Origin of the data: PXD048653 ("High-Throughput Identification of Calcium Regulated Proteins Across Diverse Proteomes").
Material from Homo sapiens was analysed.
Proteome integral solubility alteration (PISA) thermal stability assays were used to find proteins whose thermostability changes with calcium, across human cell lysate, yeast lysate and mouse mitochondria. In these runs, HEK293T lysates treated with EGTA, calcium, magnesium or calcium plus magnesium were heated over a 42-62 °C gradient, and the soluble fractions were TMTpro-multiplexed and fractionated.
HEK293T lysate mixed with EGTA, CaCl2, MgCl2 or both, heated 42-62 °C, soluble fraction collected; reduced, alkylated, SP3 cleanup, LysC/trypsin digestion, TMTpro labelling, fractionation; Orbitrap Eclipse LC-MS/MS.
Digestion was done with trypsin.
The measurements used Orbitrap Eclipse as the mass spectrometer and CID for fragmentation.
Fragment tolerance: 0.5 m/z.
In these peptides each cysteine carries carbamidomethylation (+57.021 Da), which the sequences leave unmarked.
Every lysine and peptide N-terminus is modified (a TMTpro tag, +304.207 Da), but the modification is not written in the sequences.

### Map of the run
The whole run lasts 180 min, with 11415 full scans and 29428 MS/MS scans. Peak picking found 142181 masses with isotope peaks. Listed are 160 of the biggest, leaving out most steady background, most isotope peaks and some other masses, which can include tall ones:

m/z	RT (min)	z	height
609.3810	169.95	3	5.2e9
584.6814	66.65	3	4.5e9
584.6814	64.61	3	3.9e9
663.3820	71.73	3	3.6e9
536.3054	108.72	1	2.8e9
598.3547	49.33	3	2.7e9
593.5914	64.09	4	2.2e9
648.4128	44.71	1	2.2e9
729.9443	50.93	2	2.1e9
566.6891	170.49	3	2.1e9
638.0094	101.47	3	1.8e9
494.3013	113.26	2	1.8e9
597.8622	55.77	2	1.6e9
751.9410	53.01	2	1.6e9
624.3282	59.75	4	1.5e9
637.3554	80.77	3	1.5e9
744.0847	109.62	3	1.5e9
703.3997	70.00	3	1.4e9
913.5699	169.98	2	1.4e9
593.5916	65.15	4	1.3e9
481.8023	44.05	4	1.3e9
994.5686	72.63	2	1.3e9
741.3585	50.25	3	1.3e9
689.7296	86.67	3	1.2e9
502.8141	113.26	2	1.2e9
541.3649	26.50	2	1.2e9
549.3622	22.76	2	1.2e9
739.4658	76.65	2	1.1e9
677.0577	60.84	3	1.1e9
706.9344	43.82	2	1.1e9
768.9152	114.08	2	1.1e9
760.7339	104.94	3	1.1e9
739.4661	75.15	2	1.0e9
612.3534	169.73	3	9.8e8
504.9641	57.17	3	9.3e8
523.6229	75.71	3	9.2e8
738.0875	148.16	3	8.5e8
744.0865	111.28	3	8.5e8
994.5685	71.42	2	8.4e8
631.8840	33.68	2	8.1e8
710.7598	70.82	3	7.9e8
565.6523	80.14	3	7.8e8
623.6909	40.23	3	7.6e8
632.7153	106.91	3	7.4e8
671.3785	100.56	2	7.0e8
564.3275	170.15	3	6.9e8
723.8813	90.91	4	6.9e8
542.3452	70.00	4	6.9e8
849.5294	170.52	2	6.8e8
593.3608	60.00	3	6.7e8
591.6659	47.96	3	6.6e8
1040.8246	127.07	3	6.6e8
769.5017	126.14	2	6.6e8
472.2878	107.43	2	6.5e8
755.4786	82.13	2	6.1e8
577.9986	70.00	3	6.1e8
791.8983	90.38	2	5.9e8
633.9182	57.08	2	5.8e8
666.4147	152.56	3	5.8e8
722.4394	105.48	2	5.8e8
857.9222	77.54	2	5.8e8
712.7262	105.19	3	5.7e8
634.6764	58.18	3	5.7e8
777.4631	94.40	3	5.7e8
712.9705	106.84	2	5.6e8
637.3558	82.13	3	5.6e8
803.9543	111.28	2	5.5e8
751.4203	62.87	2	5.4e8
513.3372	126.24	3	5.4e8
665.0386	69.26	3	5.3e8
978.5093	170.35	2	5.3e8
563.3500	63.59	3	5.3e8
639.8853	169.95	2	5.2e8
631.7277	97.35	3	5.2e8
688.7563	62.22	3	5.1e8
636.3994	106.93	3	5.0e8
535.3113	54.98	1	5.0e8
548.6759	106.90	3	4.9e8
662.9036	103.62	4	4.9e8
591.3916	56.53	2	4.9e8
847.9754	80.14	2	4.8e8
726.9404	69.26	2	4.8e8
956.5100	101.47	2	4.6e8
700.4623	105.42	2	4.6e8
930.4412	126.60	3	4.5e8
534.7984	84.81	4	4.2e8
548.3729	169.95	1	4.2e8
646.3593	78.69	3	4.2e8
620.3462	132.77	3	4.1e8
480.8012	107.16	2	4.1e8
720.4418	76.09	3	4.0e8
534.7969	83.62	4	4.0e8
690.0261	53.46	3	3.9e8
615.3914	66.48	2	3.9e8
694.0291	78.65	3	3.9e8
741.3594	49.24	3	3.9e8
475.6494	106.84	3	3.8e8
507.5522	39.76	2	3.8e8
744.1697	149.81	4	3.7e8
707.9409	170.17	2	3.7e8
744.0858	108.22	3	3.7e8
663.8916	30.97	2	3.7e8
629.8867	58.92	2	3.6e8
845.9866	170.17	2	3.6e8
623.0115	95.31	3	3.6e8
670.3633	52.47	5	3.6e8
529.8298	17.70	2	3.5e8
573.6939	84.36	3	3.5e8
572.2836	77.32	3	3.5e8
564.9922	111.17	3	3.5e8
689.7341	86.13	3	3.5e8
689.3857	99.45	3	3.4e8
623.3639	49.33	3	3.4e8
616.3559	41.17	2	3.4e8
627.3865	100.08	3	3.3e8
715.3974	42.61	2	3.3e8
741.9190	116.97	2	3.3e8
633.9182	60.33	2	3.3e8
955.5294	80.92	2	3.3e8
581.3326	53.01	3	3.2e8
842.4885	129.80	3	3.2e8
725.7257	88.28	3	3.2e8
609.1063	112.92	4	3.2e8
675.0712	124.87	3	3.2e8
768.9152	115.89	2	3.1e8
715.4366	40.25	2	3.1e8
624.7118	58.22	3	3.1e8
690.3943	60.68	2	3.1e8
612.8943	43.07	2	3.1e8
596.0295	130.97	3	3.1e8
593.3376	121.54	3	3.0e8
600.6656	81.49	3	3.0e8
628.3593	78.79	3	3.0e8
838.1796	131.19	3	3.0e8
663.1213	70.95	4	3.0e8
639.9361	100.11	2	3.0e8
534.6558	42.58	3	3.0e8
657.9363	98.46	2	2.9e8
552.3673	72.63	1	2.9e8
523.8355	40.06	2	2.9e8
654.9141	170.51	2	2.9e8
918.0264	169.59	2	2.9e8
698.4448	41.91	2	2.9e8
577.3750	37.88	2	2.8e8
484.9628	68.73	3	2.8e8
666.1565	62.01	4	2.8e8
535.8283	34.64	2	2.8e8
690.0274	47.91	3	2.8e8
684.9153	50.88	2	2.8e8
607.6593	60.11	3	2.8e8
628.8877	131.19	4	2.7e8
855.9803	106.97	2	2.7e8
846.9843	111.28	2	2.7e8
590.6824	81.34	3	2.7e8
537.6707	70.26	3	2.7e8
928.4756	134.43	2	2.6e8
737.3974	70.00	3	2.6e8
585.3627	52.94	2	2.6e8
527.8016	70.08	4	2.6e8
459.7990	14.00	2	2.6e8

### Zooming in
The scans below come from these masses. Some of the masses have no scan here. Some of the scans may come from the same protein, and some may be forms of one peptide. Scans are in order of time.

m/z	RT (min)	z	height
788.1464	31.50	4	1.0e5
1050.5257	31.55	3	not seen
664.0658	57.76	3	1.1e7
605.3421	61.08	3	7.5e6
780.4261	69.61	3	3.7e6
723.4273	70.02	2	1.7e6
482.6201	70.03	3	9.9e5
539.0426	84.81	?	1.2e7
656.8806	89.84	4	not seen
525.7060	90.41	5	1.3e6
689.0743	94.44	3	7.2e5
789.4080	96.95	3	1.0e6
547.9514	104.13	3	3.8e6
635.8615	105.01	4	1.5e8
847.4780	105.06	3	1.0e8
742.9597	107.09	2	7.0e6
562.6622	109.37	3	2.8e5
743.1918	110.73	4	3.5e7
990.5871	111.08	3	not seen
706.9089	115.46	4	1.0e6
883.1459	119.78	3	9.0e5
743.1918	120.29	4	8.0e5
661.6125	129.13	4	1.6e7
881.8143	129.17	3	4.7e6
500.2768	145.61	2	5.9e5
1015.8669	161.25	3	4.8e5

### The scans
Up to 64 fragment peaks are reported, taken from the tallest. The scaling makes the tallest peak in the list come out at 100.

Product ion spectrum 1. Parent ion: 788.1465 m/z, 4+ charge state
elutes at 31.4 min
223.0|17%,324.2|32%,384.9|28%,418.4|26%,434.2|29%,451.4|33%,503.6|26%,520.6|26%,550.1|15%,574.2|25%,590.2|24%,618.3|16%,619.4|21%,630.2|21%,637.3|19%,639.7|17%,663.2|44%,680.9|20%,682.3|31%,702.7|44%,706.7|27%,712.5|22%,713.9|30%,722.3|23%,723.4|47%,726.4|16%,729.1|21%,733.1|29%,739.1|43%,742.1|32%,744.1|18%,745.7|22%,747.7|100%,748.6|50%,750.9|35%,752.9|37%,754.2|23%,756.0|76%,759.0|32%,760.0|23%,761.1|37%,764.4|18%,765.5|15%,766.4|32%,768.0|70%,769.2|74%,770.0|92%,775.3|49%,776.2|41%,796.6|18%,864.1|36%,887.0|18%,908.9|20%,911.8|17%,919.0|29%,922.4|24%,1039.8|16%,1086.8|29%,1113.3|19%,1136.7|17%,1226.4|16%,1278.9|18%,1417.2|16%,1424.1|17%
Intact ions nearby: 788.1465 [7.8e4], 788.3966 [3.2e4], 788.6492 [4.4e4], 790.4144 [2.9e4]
Assigned peaks: 574.2: y5, 702.7: y6, 864.1: y14++, 418.4: b1, 919.0: y15-H2O++
Ranked matches:
#1 LSYDQQQQQQQQQQQQQQALQSR | probable

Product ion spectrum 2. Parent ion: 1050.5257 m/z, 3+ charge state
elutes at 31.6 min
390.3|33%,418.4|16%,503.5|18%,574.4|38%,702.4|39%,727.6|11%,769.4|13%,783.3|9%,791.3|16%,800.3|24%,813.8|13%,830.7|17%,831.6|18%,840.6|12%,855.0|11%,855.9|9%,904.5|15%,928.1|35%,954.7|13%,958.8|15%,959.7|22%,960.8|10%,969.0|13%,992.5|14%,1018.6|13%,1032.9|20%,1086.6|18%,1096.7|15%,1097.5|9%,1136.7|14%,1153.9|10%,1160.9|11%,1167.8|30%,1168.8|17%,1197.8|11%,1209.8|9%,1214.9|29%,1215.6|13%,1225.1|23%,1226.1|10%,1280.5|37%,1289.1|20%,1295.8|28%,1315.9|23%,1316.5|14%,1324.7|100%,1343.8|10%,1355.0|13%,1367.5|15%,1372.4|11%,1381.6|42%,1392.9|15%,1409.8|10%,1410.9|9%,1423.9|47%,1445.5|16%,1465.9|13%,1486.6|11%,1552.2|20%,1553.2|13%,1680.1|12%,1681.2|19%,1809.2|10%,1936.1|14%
Same neutral mass as scan 1, at another charge and at about the same time. Recurring here: that scan's b1, y5 and y6.
Assigned peaks: 390.3: y3, 503.5: y4, 574.4: y5, 702.4: y6, 830.7: y7, 958.8: y8, 1086.6: y9, 1214.9: y10, 800.3: y13++, 928.1: y15++, 992.5: y16++, 418.4: b1, 1167.8: b7, 1295.8: b8, 1423.9: b9, 1680.1: b11, 840.6: b11++, 904.5: b12++, 1936.1: b13, 969.0: b13++, 1032.9: b14++, 1096.7: b15++, 1160.9: b16++, 1197.8: y10-NH3, 831.6: b11-H2O++, 959.7: b13-H2O++, 1168.8: b7 13C
Ranked matches:
#1 LSYDQQQQQQQQQQQQQQALQSR | secure

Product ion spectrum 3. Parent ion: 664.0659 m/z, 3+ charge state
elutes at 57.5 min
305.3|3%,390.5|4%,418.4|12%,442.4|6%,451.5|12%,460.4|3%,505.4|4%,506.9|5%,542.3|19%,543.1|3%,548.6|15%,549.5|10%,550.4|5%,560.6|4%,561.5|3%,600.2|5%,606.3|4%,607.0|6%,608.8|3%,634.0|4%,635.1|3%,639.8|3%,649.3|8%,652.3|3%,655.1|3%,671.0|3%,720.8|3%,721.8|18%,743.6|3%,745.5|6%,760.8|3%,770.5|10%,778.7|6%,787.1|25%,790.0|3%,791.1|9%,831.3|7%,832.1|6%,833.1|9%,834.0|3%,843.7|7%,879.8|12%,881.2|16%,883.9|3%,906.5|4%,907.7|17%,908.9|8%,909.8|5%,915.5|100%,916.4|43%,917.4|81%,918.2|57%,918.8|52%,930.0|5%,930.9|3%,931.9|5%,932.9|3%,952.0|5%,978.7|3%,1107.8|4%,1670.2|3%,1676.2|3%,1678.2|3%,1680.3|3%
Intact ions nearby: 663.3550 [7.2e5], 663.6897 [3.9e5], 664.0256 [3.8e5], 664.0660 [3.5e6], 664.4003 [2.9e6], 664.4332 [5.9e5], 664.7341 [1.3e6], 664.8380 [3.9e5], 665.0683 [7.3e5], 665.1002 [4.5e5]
Assigned peaks: 451.5: y1, 883.9: y2, 442.4: y2++, 542.3: y4++, 607.0: y5++, 743.6: y7++, 787.1: y8++, 418.4: b1, 505.4: b2, 907.7: b5, 978.7: b6, 1107.8: b7, 770.5: b8++, 390.5: a1
Ranked matches:
#1 ISCLEAEKK | secure

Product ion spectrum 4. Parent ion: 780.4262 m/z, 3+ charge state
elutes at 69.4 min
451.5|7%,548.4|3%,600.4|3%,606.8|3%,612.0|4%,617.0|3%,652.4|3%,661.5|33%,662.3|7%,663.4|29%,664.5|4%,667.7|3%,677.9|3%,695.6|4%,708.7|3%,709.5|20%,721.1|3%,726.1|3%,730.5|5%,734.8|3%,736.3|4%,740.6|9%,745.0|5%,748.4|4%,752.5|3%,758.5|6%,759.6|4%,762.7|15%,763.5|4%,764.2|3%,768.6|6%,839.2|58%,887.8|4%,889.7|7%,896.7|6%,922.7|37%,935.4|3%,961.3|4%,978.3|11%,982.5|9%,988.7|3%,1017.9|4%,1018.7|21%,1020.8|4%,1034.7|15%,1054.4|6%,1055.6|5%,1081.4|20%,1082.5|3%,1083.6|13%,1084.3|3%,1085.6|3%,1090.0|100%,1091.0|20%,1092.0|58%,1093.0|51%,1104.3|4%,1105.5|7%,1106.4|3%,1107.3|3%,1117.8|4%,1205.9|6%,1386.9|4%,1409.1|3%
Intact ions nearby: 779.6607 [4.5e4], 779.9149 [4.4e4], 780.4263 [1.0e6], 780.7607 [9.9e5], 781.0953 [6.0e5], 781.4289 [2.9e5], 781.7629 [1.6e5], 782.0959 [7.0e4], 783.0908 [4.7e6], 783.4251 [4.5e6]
Assigned peaks: 600.4: y5, 768.6: y7, 922.7: y9, 612.0: y12++, 661.5: y13++, 726.1: y14++, 839.2: y16++, 896.7: y17++, 961.3: y18++, 548.4: b2, 663.4: b3, 889.7: b5, 1018.7: b6, 1117.8: b7, 709.5: b10++, 978.3: b16++, 1034.7: b17++, 1083.6: b18++, 664.5: b3 13C
Ranked matches:
#1 NEDLLEVGSRPGPASQLPR | secure

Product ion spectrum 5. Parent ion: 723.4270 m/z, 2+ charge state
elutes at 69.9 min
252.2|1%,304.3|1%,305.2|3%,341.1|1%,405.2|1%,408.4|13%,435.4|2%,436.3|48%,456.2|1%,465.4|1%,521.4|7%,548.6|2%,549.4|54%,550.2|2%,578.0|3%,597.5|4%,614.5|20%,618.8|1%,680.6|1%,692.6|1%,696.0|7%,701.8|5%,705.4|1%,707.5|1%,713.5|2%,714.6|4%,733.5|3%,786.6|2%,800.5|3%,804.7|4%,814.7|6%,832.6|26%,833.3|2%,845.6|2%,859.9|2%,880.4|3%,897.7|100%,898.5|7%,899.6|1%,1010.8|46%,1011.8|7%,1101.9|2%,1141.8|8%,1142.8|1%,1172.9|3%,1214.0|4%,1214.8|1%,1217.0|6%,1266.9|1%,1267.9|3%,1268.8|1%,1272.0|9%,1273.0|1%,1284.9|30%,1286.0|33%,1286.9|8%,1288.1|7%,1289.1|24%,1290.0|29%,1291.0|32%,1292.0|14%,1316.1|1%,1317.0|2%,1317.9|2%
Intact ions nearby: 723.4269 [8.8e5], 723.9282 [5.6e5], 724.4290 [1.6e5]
Assigned peaks: 614.5: y6, 800.5: y8, 897.7: y9, 1010.8: y10, 436.3: b1, 549.4: b2, 733.5: b4, 832.6: b5, 1101.9: b8, 1172.9: b9, 1272.0: b10, 597.5: y6-NH3, 814.7: b5-H2O, 408.4: a1, 521.4: a2, 714.6: prec-H2O++, 1011.8: y10 13C, 1273.0: b10 13C
Ranked matches:
#1 MLPSVPATAVR | secure

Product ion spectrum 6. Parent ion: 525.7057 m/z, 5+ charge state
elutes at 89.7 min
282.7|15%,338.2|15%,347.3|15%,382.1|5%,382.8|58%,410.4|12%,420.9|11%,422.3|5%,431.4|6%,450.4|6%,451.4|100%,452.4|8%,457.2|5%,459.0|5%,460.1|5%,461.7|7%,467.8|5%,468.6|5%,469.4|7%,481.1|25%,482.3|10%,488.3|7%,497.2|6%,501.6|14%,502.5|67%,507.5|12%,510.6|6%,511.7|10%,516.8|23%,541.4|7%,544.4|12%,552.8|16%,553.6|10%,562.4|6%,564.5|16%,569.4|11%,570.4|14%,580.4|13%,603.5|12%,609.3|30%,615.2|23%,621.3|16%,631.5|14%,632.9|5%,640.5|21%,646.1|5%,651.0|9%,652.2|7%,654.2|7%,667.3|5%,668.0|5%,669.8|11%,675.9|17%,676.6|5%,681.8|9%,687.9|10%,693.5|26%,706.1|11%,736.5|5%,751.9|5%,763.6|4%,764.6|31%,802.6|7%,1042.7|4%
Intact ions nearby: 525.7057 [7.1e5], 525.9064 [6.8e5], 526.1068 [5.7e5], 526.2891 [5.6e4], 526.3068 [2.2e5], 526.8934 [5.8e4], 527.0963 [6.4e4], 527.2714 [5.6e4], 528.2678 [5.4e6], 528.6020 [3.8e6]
Assigned peaks: 451.4: y1, 564.5: y2, 410.4: y5++, 502.5: y7++, 603.5: y9++, 654.2: y10++, 580.4: b3, 693.5: b4, 764.6: b5, 382.8: b5++, 562.4: b3-H2O, 651.0: b11-H2O++, 736.5: a5, 452.4: y1 13C
Ranked matches:
#1 TSSLAPVVGTTTTTPSPSAIK | secure

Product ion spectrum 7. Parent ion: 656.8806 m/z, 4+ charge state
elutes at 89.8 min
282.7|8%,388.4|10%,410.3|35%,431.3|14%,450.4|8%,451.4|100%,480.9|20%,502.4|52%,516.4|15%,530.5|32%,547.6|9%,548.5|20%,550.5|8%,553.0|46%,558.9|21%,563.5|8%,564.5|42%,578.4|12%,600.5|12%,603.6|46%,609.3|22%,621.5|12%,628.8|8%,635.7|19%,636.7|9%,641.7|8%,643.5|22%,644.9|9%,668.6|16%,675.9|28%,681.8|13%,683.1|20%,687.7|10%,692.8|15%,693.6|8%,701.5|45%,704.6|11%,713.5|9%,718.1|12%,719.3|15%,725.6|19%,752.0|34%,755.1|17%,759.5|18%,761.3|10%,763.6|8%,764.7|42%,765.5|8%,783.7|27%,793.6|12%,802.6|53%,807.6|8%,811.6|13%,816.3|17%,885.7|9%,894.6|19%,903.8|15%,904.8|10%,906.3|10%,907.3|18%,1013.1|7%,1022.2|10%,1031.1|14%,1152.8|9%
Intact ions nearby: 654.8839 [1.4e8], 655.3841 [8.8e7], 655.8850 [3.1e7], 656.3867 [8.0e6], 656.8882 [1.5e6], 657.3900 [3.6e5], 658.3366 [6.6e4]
The same neutral mass as scan 6, at another charge and at about the same time. The peaks in common include that scan's b5, y1, y2, y5++, y7++ and y9++.
Assigned peaks: 451.4: y1, 564.5: y2, 282.7: y2++, 635.7: y3, 410.3: y5++, 502.4: y7++, 553.0: y8++, 603.6: y9++, 755.1: y12++, 783.7: y13++, 764.7: b5, 530.5: b8++, 761.3: b13++, 811.6: b14++, 903.8: b16++, 1031.1: b19++, 547.6: y2-NH3, 600.5: b10-H2O++, 701.5: b12-H2O++, 752.0: b13-H2O++, 894.6: b16-H2O++, 1022.2: b19-H2O++, 704.6: y11++ or y4-H2O, 802.6: b14-H2O++ or y5-NH3, 636.7: y3 13C, 765.5: b5 13C
Ranked matches:
#1 TSSLAPVVGTTTTTPSPSAIK | secure

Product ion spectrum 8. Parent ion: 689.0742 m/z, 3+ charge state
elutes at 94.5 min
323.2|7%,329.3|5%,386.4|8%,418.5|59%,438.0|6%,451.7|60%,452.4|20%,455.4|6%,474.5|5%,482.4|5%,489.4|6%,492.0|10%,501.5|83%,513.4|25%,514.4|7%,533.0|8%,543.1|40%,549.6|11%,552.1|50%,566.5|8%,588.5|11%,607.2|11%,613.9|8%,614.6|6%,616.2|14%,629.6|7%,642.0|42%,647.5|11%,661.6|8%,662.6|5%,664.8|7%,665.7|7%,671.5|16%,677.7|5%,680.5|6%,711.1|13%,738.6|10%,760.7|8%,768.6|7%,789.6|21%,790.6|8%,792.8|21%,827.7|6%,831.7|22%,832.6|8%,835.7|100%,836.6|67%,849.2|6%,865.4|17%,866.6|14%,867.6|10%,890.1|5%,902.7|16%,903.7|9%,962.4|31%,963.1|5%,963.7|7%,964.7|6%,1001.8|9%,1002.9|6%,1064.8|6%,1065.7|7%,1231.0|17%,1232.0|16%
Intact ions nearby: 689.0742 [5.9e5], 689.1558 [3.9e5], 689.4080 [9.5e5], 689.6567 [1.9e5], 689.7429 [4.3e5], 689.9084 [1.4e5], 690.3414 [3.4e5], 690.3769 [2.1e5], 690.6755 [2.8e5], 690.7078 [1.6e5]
Assigned peaks: 513.4: y5, 738.6: y7, 835.7: y8, 963.7: y9, 482.4: y9++, 1064.8: y10, 533.0: y10++, 489.4: b2, 588.5: b3, 789.6: b5, 902.7: b6, 1001.8: b7, 501.5: b7++, 552.1: b8++, 1231.0: b9, 616.2: b9++, 664.8: b10++, 543.1: b8-H2O++, 607.2: b9-H2O++, 418.5: b1 or y8++, 514.4: y5 13C, 790.6: b5 13C, 836.6: y8 13C, 903.7: b6 13C, 1002.9: b7 13C, 1232.0: b9 13C
Ranked matches:
#1 IAVSNIVTQPPQPGAIR | secure

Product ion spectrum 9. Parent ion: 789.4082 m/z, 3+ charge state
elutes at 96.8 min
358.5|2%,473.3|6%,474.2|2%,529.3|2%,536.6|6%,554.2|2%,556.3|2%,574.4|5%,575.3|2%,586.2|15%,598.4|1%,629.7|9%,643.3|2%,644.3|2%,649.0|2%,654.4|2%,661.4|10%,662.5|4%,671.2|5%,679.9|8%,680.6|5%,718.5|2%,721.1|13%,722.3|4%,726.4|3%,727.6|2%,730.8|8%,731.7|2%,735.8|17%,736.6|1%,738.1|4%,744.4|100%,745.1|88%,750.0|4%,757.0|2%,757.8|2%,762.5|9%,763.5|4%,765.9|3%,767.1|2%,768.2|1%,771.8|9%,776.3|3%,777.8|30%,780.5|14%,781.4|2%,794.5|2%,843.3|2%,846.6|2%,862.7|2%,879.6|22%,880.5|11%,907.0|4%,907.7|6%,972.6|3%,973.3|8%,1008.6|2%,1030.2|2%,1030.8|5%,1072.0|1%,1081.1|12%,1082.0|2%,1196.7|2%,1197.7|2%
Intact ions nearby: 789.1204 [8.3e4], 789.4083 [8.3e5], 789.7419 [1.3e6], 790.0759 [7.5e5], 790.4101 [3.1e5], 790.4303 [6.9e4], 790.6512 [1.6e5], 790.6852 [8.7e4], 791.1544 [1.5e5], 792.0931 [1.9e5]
Assigned peaks: 780.5: y7, 879.6: y8, 1196.7: y11, 574.4: b2, 536.6: b7++, 586.2: b8++, 629.7: b9++, 679.9: b10++, 907.0: b14++, 972.6: b15++, 1030.2: b16++, 1081.1: b17++, 762.5: y7-H2O, 556.3: b2-H2O, 744.4: b11++ or b4, 575.3: b2 13C, 763.5: y7-H2O 13C, 781.4: y7 13C, 880.5: y8 13C, 1197.7: y11 13C
Ranked matches:
#1 RLAVPTEVSTEVPEMDTST | secure

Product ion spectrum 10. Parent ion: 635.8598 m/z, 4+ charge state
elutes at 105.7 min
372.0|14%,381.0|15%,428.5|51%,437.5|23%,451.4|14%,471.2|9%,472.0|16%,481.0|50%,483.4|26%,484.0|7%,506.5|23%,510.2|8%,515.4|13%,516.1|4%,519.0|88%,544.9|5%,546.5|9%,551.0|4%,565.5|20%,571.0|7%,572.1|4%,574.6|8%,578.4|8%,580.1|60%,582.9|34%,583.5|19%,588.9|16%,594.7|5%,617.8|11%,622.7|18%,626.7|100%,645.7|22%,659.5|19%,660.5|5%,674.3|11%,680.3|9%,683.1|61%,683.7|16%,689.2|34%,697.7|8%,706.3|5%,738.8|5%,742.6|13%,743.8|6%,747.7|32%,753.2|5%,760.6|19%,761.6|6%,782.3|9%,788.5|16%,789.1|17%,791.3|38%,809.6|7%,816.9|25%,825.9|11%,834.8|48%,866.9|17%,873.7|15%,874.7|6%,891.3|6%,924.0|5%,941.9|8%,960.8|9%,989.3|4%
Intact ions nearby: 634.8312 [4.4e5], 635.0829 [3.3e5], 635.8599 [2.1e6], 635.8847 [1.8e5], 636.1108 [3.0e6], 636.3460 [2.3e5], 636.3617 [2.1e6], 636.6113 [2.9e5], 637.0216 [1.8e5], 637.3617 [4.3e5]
Assigned peaks: 451.4: y1, 565.5: y2, 809.6: y4, 483.4: y5++, 519.0: y6++, 582.9: y7++, 626.7: y8++, 683.1: y9++, 747.7: y10++, 791.3: y11++, 834.8: y12++, 891.3: y13++, 941.9: y14++, 546.5: b2, 659.5: b3, 760.6: b4, 873.7: b5, 960.8: b6, 588.9: b8++, 645.7: b9++, 689.2: b10++, 753.2: b11++, 788.5: b12++, 866.9: b13++, 742.6: b4-H2O, 580.1: b8-H2O++, 660.5: b3 13C, 743.8: b4-H2O 13C, 761.6: b4 13C, 874.7: b5 13C
Ranked matches:
#1 QLLTLSSELSQARDENK | secure

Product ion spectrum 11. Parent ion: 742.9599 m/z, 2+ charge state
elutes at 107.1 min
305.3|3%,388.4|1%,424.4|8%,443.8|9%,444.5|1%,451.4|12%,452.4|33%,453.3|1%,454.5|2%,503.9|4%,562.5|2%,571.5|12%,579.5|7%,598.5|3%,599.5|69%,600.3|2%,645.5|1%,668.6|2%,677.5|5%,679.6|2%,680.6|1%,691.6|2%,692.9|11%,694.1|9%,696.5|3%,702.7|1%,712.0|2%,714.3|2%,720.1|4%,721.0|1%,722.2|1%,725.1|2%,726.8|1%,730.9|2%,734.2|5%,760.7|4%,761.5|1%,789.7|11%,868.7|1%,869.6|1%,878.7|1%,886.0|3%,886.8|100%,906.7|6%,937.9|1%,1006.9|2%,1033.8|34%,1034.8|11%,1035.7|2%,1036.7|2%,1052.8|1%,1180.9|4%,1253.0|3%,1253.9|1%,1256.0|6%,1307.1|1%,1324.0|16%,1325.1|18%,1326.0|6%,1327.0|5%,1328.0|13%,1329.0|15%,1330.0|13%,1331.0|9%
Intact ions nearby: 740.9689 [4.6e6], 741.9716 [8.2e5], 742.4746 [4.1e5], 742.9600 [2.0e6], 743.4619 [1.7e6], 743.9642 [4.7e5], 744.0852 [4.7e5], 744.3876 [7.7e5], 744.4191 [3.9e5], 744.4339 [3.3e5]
Assigned peaks: 451.4: y1, 579.5: y2, 692.9: y3, 789.7: y4, 886.8: y5, 443.8: y5++, 1033.8: y6, 452.4: b1, 599.5: b2, 696.5: b3, 906.7: b5, 562.5: y2-NH3, 424.4: a1, 571.5: a2, 734.2: prec-H2O++, 453.3: b1 13C, 600.3: b2 13C
Ranked matches:
#1 FFPPLQK | secure

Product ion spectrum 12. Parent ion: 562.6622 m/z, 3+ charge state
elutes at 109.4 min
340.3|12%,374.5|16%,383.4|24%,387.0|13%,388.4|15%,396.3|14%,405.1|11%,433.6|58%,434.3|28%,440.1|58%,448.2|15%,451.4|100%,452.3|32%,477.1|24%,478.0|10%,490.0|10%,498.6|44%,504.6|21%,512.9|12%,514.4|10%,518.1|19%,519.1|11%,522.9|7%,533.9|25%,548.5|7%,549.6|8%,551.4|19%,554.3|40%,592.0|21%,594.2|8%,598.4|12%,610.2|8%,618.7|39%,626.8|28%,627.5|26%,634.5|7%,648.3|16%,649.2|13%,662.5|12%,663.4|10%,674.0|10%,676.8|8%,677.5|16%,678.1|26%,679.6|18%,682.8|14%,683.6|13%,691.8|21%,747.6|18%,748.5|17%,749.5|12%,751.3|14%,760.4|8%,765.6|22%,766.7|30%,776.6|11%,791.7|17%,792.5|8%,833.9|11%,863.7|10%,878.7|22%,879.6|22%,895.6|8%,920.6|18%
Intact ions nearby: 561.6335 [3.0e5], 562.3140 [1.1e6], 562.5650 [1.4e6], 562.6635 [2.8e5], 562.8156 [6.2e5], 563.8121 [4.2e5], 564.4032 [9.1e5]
Assigned peaks: -
Ranked matches: no confident match

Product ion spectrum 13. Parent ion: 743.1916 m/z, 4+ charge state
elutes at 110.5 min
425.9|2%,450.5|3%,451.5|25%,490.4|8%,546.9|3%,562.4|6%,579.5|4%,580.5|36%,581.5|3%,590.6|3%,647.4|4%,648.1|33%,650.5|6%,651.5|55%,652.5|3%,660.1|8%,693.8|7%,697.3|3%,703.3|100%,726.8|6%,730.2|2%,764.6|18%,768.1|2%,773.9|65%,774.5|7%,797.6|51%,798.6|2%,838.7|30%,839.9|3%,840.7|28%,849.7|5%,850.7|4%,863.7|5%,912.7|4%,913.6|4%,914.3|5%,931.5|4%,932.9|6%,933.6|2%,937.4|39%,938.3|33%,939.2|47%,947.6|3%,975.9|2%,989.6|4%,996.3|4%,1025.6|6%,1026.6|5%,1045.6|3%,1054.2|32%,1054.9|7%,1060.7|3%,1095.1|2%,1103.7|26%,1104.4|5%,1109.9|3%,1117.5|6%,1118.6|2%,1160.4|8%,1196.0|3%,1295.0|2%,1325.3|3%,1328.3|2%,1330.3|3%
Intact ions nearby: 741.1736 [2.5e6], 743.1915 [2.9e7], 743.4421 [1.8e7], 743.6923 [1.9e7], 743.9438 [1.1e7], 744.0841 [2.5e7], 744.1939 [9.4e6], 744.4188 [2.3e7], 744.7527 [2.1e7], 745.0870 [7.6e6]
Assigned peaks: 451.5: y1, 580.5: y2, 651.5: y3, 764.6: y4, 863.7: y5, 838.7: y13++, 996.3: y16++, 1060.7: y17++, 1117.5: y18++, 1295.0: b6, 648.1: b6++, 1054.2: b14++, 1103.7: b15++, 1160.4: b16++, 773.9: b16+++, 1196.0: b17++, 797.6: b17+++, 840.7: b18+++, 562.4: y2-H2O, 703.3: b14+++ or y11++, 581.5: y2 13C, 652.5: y3 13C
Ranked matches:
#1 KLELSDNRVSGGLEVLAEK | secure

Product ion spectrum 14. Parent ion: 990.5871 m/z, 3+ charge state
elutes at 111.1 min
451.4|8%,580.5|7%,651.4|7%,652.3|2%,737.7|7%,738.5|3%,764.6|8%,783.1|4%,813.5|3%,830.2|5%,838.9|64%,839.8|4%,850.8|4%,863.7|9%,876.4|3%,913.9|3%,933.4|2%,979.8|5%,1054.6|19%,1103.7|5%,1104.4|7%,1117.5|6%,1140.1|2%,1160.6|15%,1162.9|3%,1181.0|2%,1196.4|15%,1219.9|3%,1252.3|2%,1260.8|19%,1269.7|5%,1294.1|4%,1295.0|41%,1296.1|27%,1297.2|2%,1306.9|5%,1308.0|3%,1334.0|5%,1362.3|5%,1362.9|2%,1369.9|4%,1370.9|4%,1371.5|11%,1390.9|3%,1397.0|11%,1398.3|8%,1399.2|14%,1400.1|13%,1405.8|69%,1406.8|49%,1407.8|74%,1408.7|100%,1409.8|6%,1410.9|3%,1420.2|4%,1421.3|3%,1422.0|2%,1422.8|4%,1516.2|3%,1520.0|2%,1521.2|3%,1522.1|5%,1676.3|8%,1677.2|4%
Same neutral mass as scan 13, in a different charge state. Shared peaks include that scan's b16++, y1, y2, y3, y4, y5, y13++ and y18++.
Assigned peaks: 451.4: y1, 580.5: y2, 651.4: y3, 764.6: y4, 863.7: y5, 1219.9: y9, 1306.9: y10, 1405.8: y11, 1676.3: y13, 838.9: y13++, 1117.5: y18++, 737.7: b1, 850.8: b2, 979.8: b3, 1295.0: b6, 1408.7: b7, 783.1: b8++, 876.4: b10++, 933.4: b12++, 1054.6: b14++, 1103.7: b15++, 1160.6: b16++, 1390.9: b7-H2O, 652.3: y3 13C, 1296.1: b6 13C, 1308.0: y10 13C, 1406.8: y11 13C, 1409.8: b7 13C, 1677.2: y13 13C
Ranked matches:
#1 KLELSDNRVSGGLEVLAEK | secure

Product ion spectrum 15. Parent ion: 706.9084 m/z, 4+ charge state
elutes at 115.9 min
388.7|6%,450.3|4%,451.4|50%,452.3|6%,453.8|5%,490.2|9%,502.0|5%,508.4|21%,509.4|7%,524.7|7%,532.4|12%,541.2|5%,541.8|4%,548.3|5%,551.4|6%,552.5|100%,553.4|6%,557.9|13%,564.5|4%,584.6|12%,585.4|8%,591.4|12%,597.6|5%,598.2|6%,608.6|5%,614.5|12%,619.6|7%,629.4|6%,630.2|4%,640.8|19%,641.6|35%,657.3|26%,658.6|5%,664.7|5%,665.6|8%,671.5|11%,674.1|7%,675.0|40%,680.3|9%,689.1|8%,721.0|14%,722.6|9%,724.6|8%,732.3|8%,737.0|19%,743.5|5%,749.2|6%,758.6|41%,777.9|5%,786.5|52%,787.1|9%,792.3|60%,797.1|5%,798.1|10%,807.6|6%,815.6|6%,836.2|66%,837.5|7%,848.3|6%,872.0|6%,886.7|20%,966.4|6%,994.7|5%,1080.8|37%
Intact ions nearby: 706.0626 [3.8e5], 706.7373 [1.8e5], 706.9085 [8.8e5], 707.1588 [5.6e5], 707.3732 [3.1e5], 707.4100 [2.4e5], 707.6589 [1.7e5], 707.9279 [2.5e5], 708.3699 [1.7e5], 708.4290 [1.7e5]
Assigned peaks: 451.4: y1, 552.5: y2, 665.6: y3, 722.6: y4, 837.5: y5, 680.3: b7++, 737.0: b8++, 786.5: b9++, 836.2: b10++, 886.7: b11++, 994.7: b13++, 1080.8: b15++, 724.6: y11-H2O++, 807.6: b2-NH3, 452.3: y1 13C, 553.4: y2 13C
Ranked matches:
#1 KSTGFETLVVTSEDGITK | secure

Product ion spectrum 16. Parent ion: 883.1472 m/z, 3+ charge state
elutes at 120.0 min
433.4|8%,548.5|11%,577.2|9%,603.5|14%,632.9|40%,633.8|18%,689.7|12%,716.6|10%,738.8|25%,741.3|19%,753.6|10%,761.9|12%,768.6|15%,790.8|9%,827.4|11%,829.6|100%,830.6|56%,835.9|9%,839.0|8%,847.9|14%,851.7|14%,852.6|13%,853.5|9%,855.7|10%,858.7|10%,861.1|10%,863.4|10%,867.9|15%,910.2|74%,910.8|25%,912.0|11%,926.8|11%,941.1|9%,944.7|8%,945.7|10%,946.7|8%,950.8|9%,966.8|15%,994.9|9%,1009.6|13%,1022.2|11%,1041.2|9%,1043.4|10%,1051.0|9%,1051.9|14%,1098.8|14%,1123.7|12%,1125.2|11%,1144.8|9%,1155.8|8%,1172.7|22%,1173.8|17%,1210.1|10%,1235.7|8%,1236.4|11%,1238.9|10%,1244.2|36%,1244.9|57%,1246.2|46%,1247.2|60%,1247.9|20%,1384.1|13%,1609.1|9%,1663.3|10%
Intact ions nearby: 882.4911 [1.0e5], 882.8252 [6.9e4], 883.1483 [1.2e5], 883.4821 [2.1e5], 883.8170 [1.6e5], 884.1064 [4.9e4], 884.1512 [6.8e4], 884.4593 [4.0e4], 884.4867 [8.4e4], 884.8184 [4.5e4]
Assigned peaks: 433.4: y3, 829.6: y7, 944.7: y8, 738.8: y10++, 753.6: b4, 910.2: b10++, 1051.9: b13++, 1172.7: b7 or b15++, 830.6: y7 13C
Ranked matches:
#1 TSIFW[+3.9949]NDVKDPVSIEER | outside chance

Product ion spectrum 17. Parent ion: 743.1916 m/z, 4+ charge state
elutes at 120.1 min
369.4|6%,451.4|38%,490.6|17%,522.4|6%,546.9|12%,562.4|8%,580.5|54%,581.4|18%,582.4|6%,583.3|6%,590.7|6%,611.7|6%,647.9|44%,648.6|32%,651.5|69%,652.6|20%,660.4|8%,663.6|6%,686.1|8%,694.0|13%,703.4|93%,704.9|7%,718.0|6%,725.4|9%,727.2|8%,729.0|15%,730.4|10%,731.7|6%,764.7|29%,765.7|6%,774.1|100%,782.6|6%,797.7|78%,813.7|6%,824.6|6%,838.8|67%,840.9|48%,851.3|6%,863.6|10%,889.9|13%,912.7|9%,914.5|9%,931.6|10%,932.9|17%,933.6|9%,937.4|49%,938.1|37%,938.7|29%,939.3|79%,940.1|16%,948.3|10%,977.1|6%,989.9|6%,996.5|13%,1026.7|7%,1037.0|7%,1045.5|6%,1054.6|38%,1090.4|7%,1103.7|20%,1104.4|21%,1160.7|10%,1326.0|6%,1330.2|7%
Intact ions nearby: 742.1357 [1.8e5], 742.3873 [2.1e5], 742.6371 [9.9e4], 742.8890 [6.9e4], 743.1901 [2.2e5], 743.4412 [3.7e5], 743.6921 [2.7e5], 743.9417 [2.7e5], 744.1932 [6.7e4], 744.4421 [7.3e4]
Same precursor as scan 13, but 10 min later. Shared peaks include that scan's b18+++, y1, y2, y3, y4, y5, y13++ and y16++.
Assigned peaks: 451.4: y1, 580.5: y2, 651.5: y3, 764.7: y4, 863.6: y5, 838.8: y13++, 996.5: y16++, 369.4: b1++, 490.6: b3++, 546.9: b4++, 590.7: b5++, 647.9: b6++, 989.9: b13++, 1054.6: b14++, 1103.7: b15++, 1160.7: b16++, 774.1: b16+++, 797.7: b17+++, 840.9: b18+++, 562.4: y2-H2O, 703.4: y11++ or b14+++, 581.4: y2 13C, 652.6: y3 13C, 765.7: y4 13C
Ranked matches:
#1 KLELSDNRVSGGLEVLAEK | secure

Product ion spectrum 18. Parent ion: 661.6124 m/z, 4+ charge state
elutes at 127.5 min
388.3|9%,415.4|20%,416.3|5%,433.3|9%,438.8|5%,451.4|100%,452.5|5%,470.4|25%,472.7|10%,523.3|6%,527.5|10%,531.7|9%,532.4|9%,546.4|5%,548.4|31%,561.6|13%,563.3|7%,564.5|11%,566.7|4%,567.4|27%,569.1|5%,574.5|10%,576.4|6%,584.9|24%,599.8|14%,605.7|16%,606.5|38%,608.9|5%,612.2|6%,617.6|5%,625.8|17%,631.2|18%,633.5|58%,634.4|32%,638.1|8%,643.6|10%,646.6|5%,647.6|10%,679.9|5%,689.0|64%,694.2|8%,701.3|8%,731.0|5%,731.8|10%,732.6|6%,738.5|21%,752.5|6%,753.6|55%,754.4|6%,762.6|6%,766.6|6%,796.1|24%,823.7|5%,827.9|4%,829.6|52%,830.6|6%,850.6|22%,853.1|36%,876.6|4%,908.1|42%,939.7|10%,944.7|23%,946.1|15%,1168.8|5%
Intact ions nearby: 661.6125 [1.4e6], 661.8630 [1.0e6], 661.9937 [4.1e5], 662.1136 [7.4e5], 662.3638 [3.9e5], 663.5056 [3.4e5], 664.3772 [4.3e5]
Assigned peaks: 433.3: y3, 546.4: y4, 633.5: y5, 829.6: y7, 944.7: y8, 472.7: y8++, 689.0: y9++, 738.5: y10++, 796.1: y11++, 853.1: y12++, 946.1: y13++, 631.2: y13+++, 606.5: b3, 753.6: b4, 939.7: b5, 470.4: b5++, 1168.8: b7, 584.9: b7++, 850.6: b9++, 908.1: b10++, 415.4: y3-H2O or y7++, 634.4: y5 13C, 754.4: b4 13C, 830.6: y7 13C
Ranked matches:
#1 TSIFWNDVKDPVSIEER | secure

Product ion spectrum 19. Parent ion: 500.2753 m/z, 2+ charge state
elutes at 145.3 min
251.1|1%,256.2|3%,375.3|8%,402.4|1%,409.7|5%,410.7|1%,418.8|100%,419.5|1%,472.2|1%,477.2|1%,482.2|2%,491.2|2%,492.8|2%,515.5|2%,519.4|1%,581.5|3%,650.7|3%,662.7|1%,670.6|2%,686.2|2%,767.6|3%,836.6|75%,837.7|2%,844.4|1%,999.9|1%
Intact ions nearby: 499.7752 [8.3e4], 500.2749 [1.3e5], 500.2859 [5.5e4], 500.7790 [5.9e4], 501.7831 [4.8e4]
Assigned peaks: -
Ranked matches: unidentified

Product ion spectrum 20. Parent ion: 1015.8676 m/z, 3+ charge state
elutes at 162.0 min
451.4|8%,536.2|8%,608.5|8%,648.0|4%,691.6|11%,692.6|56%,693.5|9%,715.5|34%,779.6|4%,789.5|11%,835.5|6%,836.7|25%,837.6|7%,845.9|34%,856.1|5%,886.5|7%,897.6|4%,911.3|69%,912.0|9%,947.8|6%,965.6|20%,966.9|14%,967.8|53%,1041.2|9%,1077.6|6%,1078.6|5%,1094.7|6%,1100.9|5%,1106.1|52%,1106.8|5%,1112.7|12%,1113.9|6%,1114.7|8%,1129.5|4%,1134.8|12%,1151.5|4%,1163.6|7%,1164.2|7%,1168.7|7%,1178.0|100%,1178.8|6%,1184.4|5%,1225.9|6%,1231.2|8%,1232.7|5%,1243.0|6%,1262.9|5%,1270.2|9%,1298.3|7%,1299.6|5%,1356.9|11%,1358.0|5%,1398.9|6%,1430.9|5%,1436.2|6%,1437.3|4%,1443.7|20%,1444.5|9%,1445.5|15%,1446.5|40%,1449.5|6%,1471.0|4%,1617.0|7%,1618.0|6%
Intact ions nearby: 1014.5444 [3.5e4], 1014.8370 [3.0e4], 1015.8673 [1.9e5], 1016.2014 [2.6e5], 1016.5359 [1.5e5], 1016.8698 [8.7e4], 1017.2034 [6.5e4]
Assigned peaks: 451.4: y1, 692.6: y4, 779.6: y5, 965.6: y7, 1112.7: y8, 1225.9: y9, 1356.9: y10, 1617.0: y12, 1129.5: y18++, 1299.6: y21++, 536.2: b3, 789.5: b5, 886.5: b6, 715.5: b11++, 845.9: b13++, 911.3: b14++, 967.8: b15++, 1041.2: b16++, 1178.0: b19++, 1298.3: b22++, 947.8: y7-H2O, 1094.7: y8-H2O, 836.7: y6 or b13-H2O++, 693.5: y4 13C, 1113.9: y8 13C, 1358.0: y10 13C, 1618.0: y12 13C
Ranked matches:
#1 SGSPRPTEPTDFLMLFEGSPSGK | secure

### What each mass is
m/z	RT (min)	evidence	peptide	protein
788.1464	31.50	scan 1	LSYDQQQQQQQQQQQQQQALQSR	RAI1
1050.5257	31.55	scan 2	LSYDQQQQQQQQQQQQQQALQSR	RAI1
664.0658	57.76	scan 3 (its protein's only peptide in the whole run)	ISCLEAEKK	EXOC1 (rests on one peptide)
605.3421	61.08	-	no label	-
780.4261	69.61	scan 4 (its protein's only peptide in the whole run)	NEDLLEVGSRPGPASQLPR	NSUN5 (rests on one peptide)
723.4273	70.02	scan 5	MLPSVPATAVR	ZMYM4
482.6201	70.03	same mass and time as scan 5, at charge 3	MLPSVPATAVR	ZMYM4
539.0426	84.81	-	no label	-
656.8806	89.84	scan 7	TSSLAPVVGTTTTTPSPSAIK	PRCC
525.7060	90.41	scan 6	TSSLAPVVGTTTTTPSPSAIK	PRCC
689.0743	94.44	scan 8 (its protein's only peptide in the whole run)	IAVSNIVTQPPQPGAIR	TRAPPC8 (rests on one peptide)
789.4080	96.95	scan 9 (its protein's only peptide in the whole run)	RLAVPTEVSTEVPEMDTST	ZNF593 (rests on one peptide)
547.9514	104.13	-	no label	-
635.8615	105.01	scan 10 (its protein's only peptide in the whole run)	QLLTLSSELSQARDENK	EZR (rests on one peptide)
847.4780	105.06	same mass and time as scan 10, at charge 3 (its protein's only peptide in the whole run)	QLLTLSSELSQARDENK	EZR (rests on one peptide)
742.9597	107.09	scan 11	FFPPLQK	ZMYM4
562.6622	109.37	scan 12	no label	-
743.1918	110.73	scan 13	KLELSDNRVSGGLEVLAEK	ANP32A
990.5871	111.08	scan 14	KLELSDNRVSGGLEVLAEK	ANP32A
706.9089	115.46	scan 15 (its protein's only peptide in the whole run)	KSTGFETLVVTSEDGITK	ECI2 (rests on one peptide)
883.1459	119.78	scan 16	TSIFW[+3.9949]NDVKDPVSIEER (only a guess)	EIF3B, if the peptide is right
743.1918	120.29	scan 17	KLELSDNRVSGGLEVLAEK	ANP32A
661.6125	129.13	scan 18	TSIFWNDVKDPVSIEER	EIF3B
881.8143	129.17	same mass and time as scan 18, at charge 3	TSIFWNDVKDPVSIEER	EIF3B
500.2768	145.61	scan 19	no label	-
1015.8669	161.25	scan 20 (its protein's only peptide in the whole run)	SGSPRPTEPTDFLMLFEGSPSGK	CEP131 (rests on one peptide)

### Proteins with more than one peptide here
- Scans 5 and 11: 2 peptides of Zinc finger MYM-type protein 4 (ZMYM4, Q5VZL5). These scans cover residues 328-338 and 1425-1431 of its 1548 residues.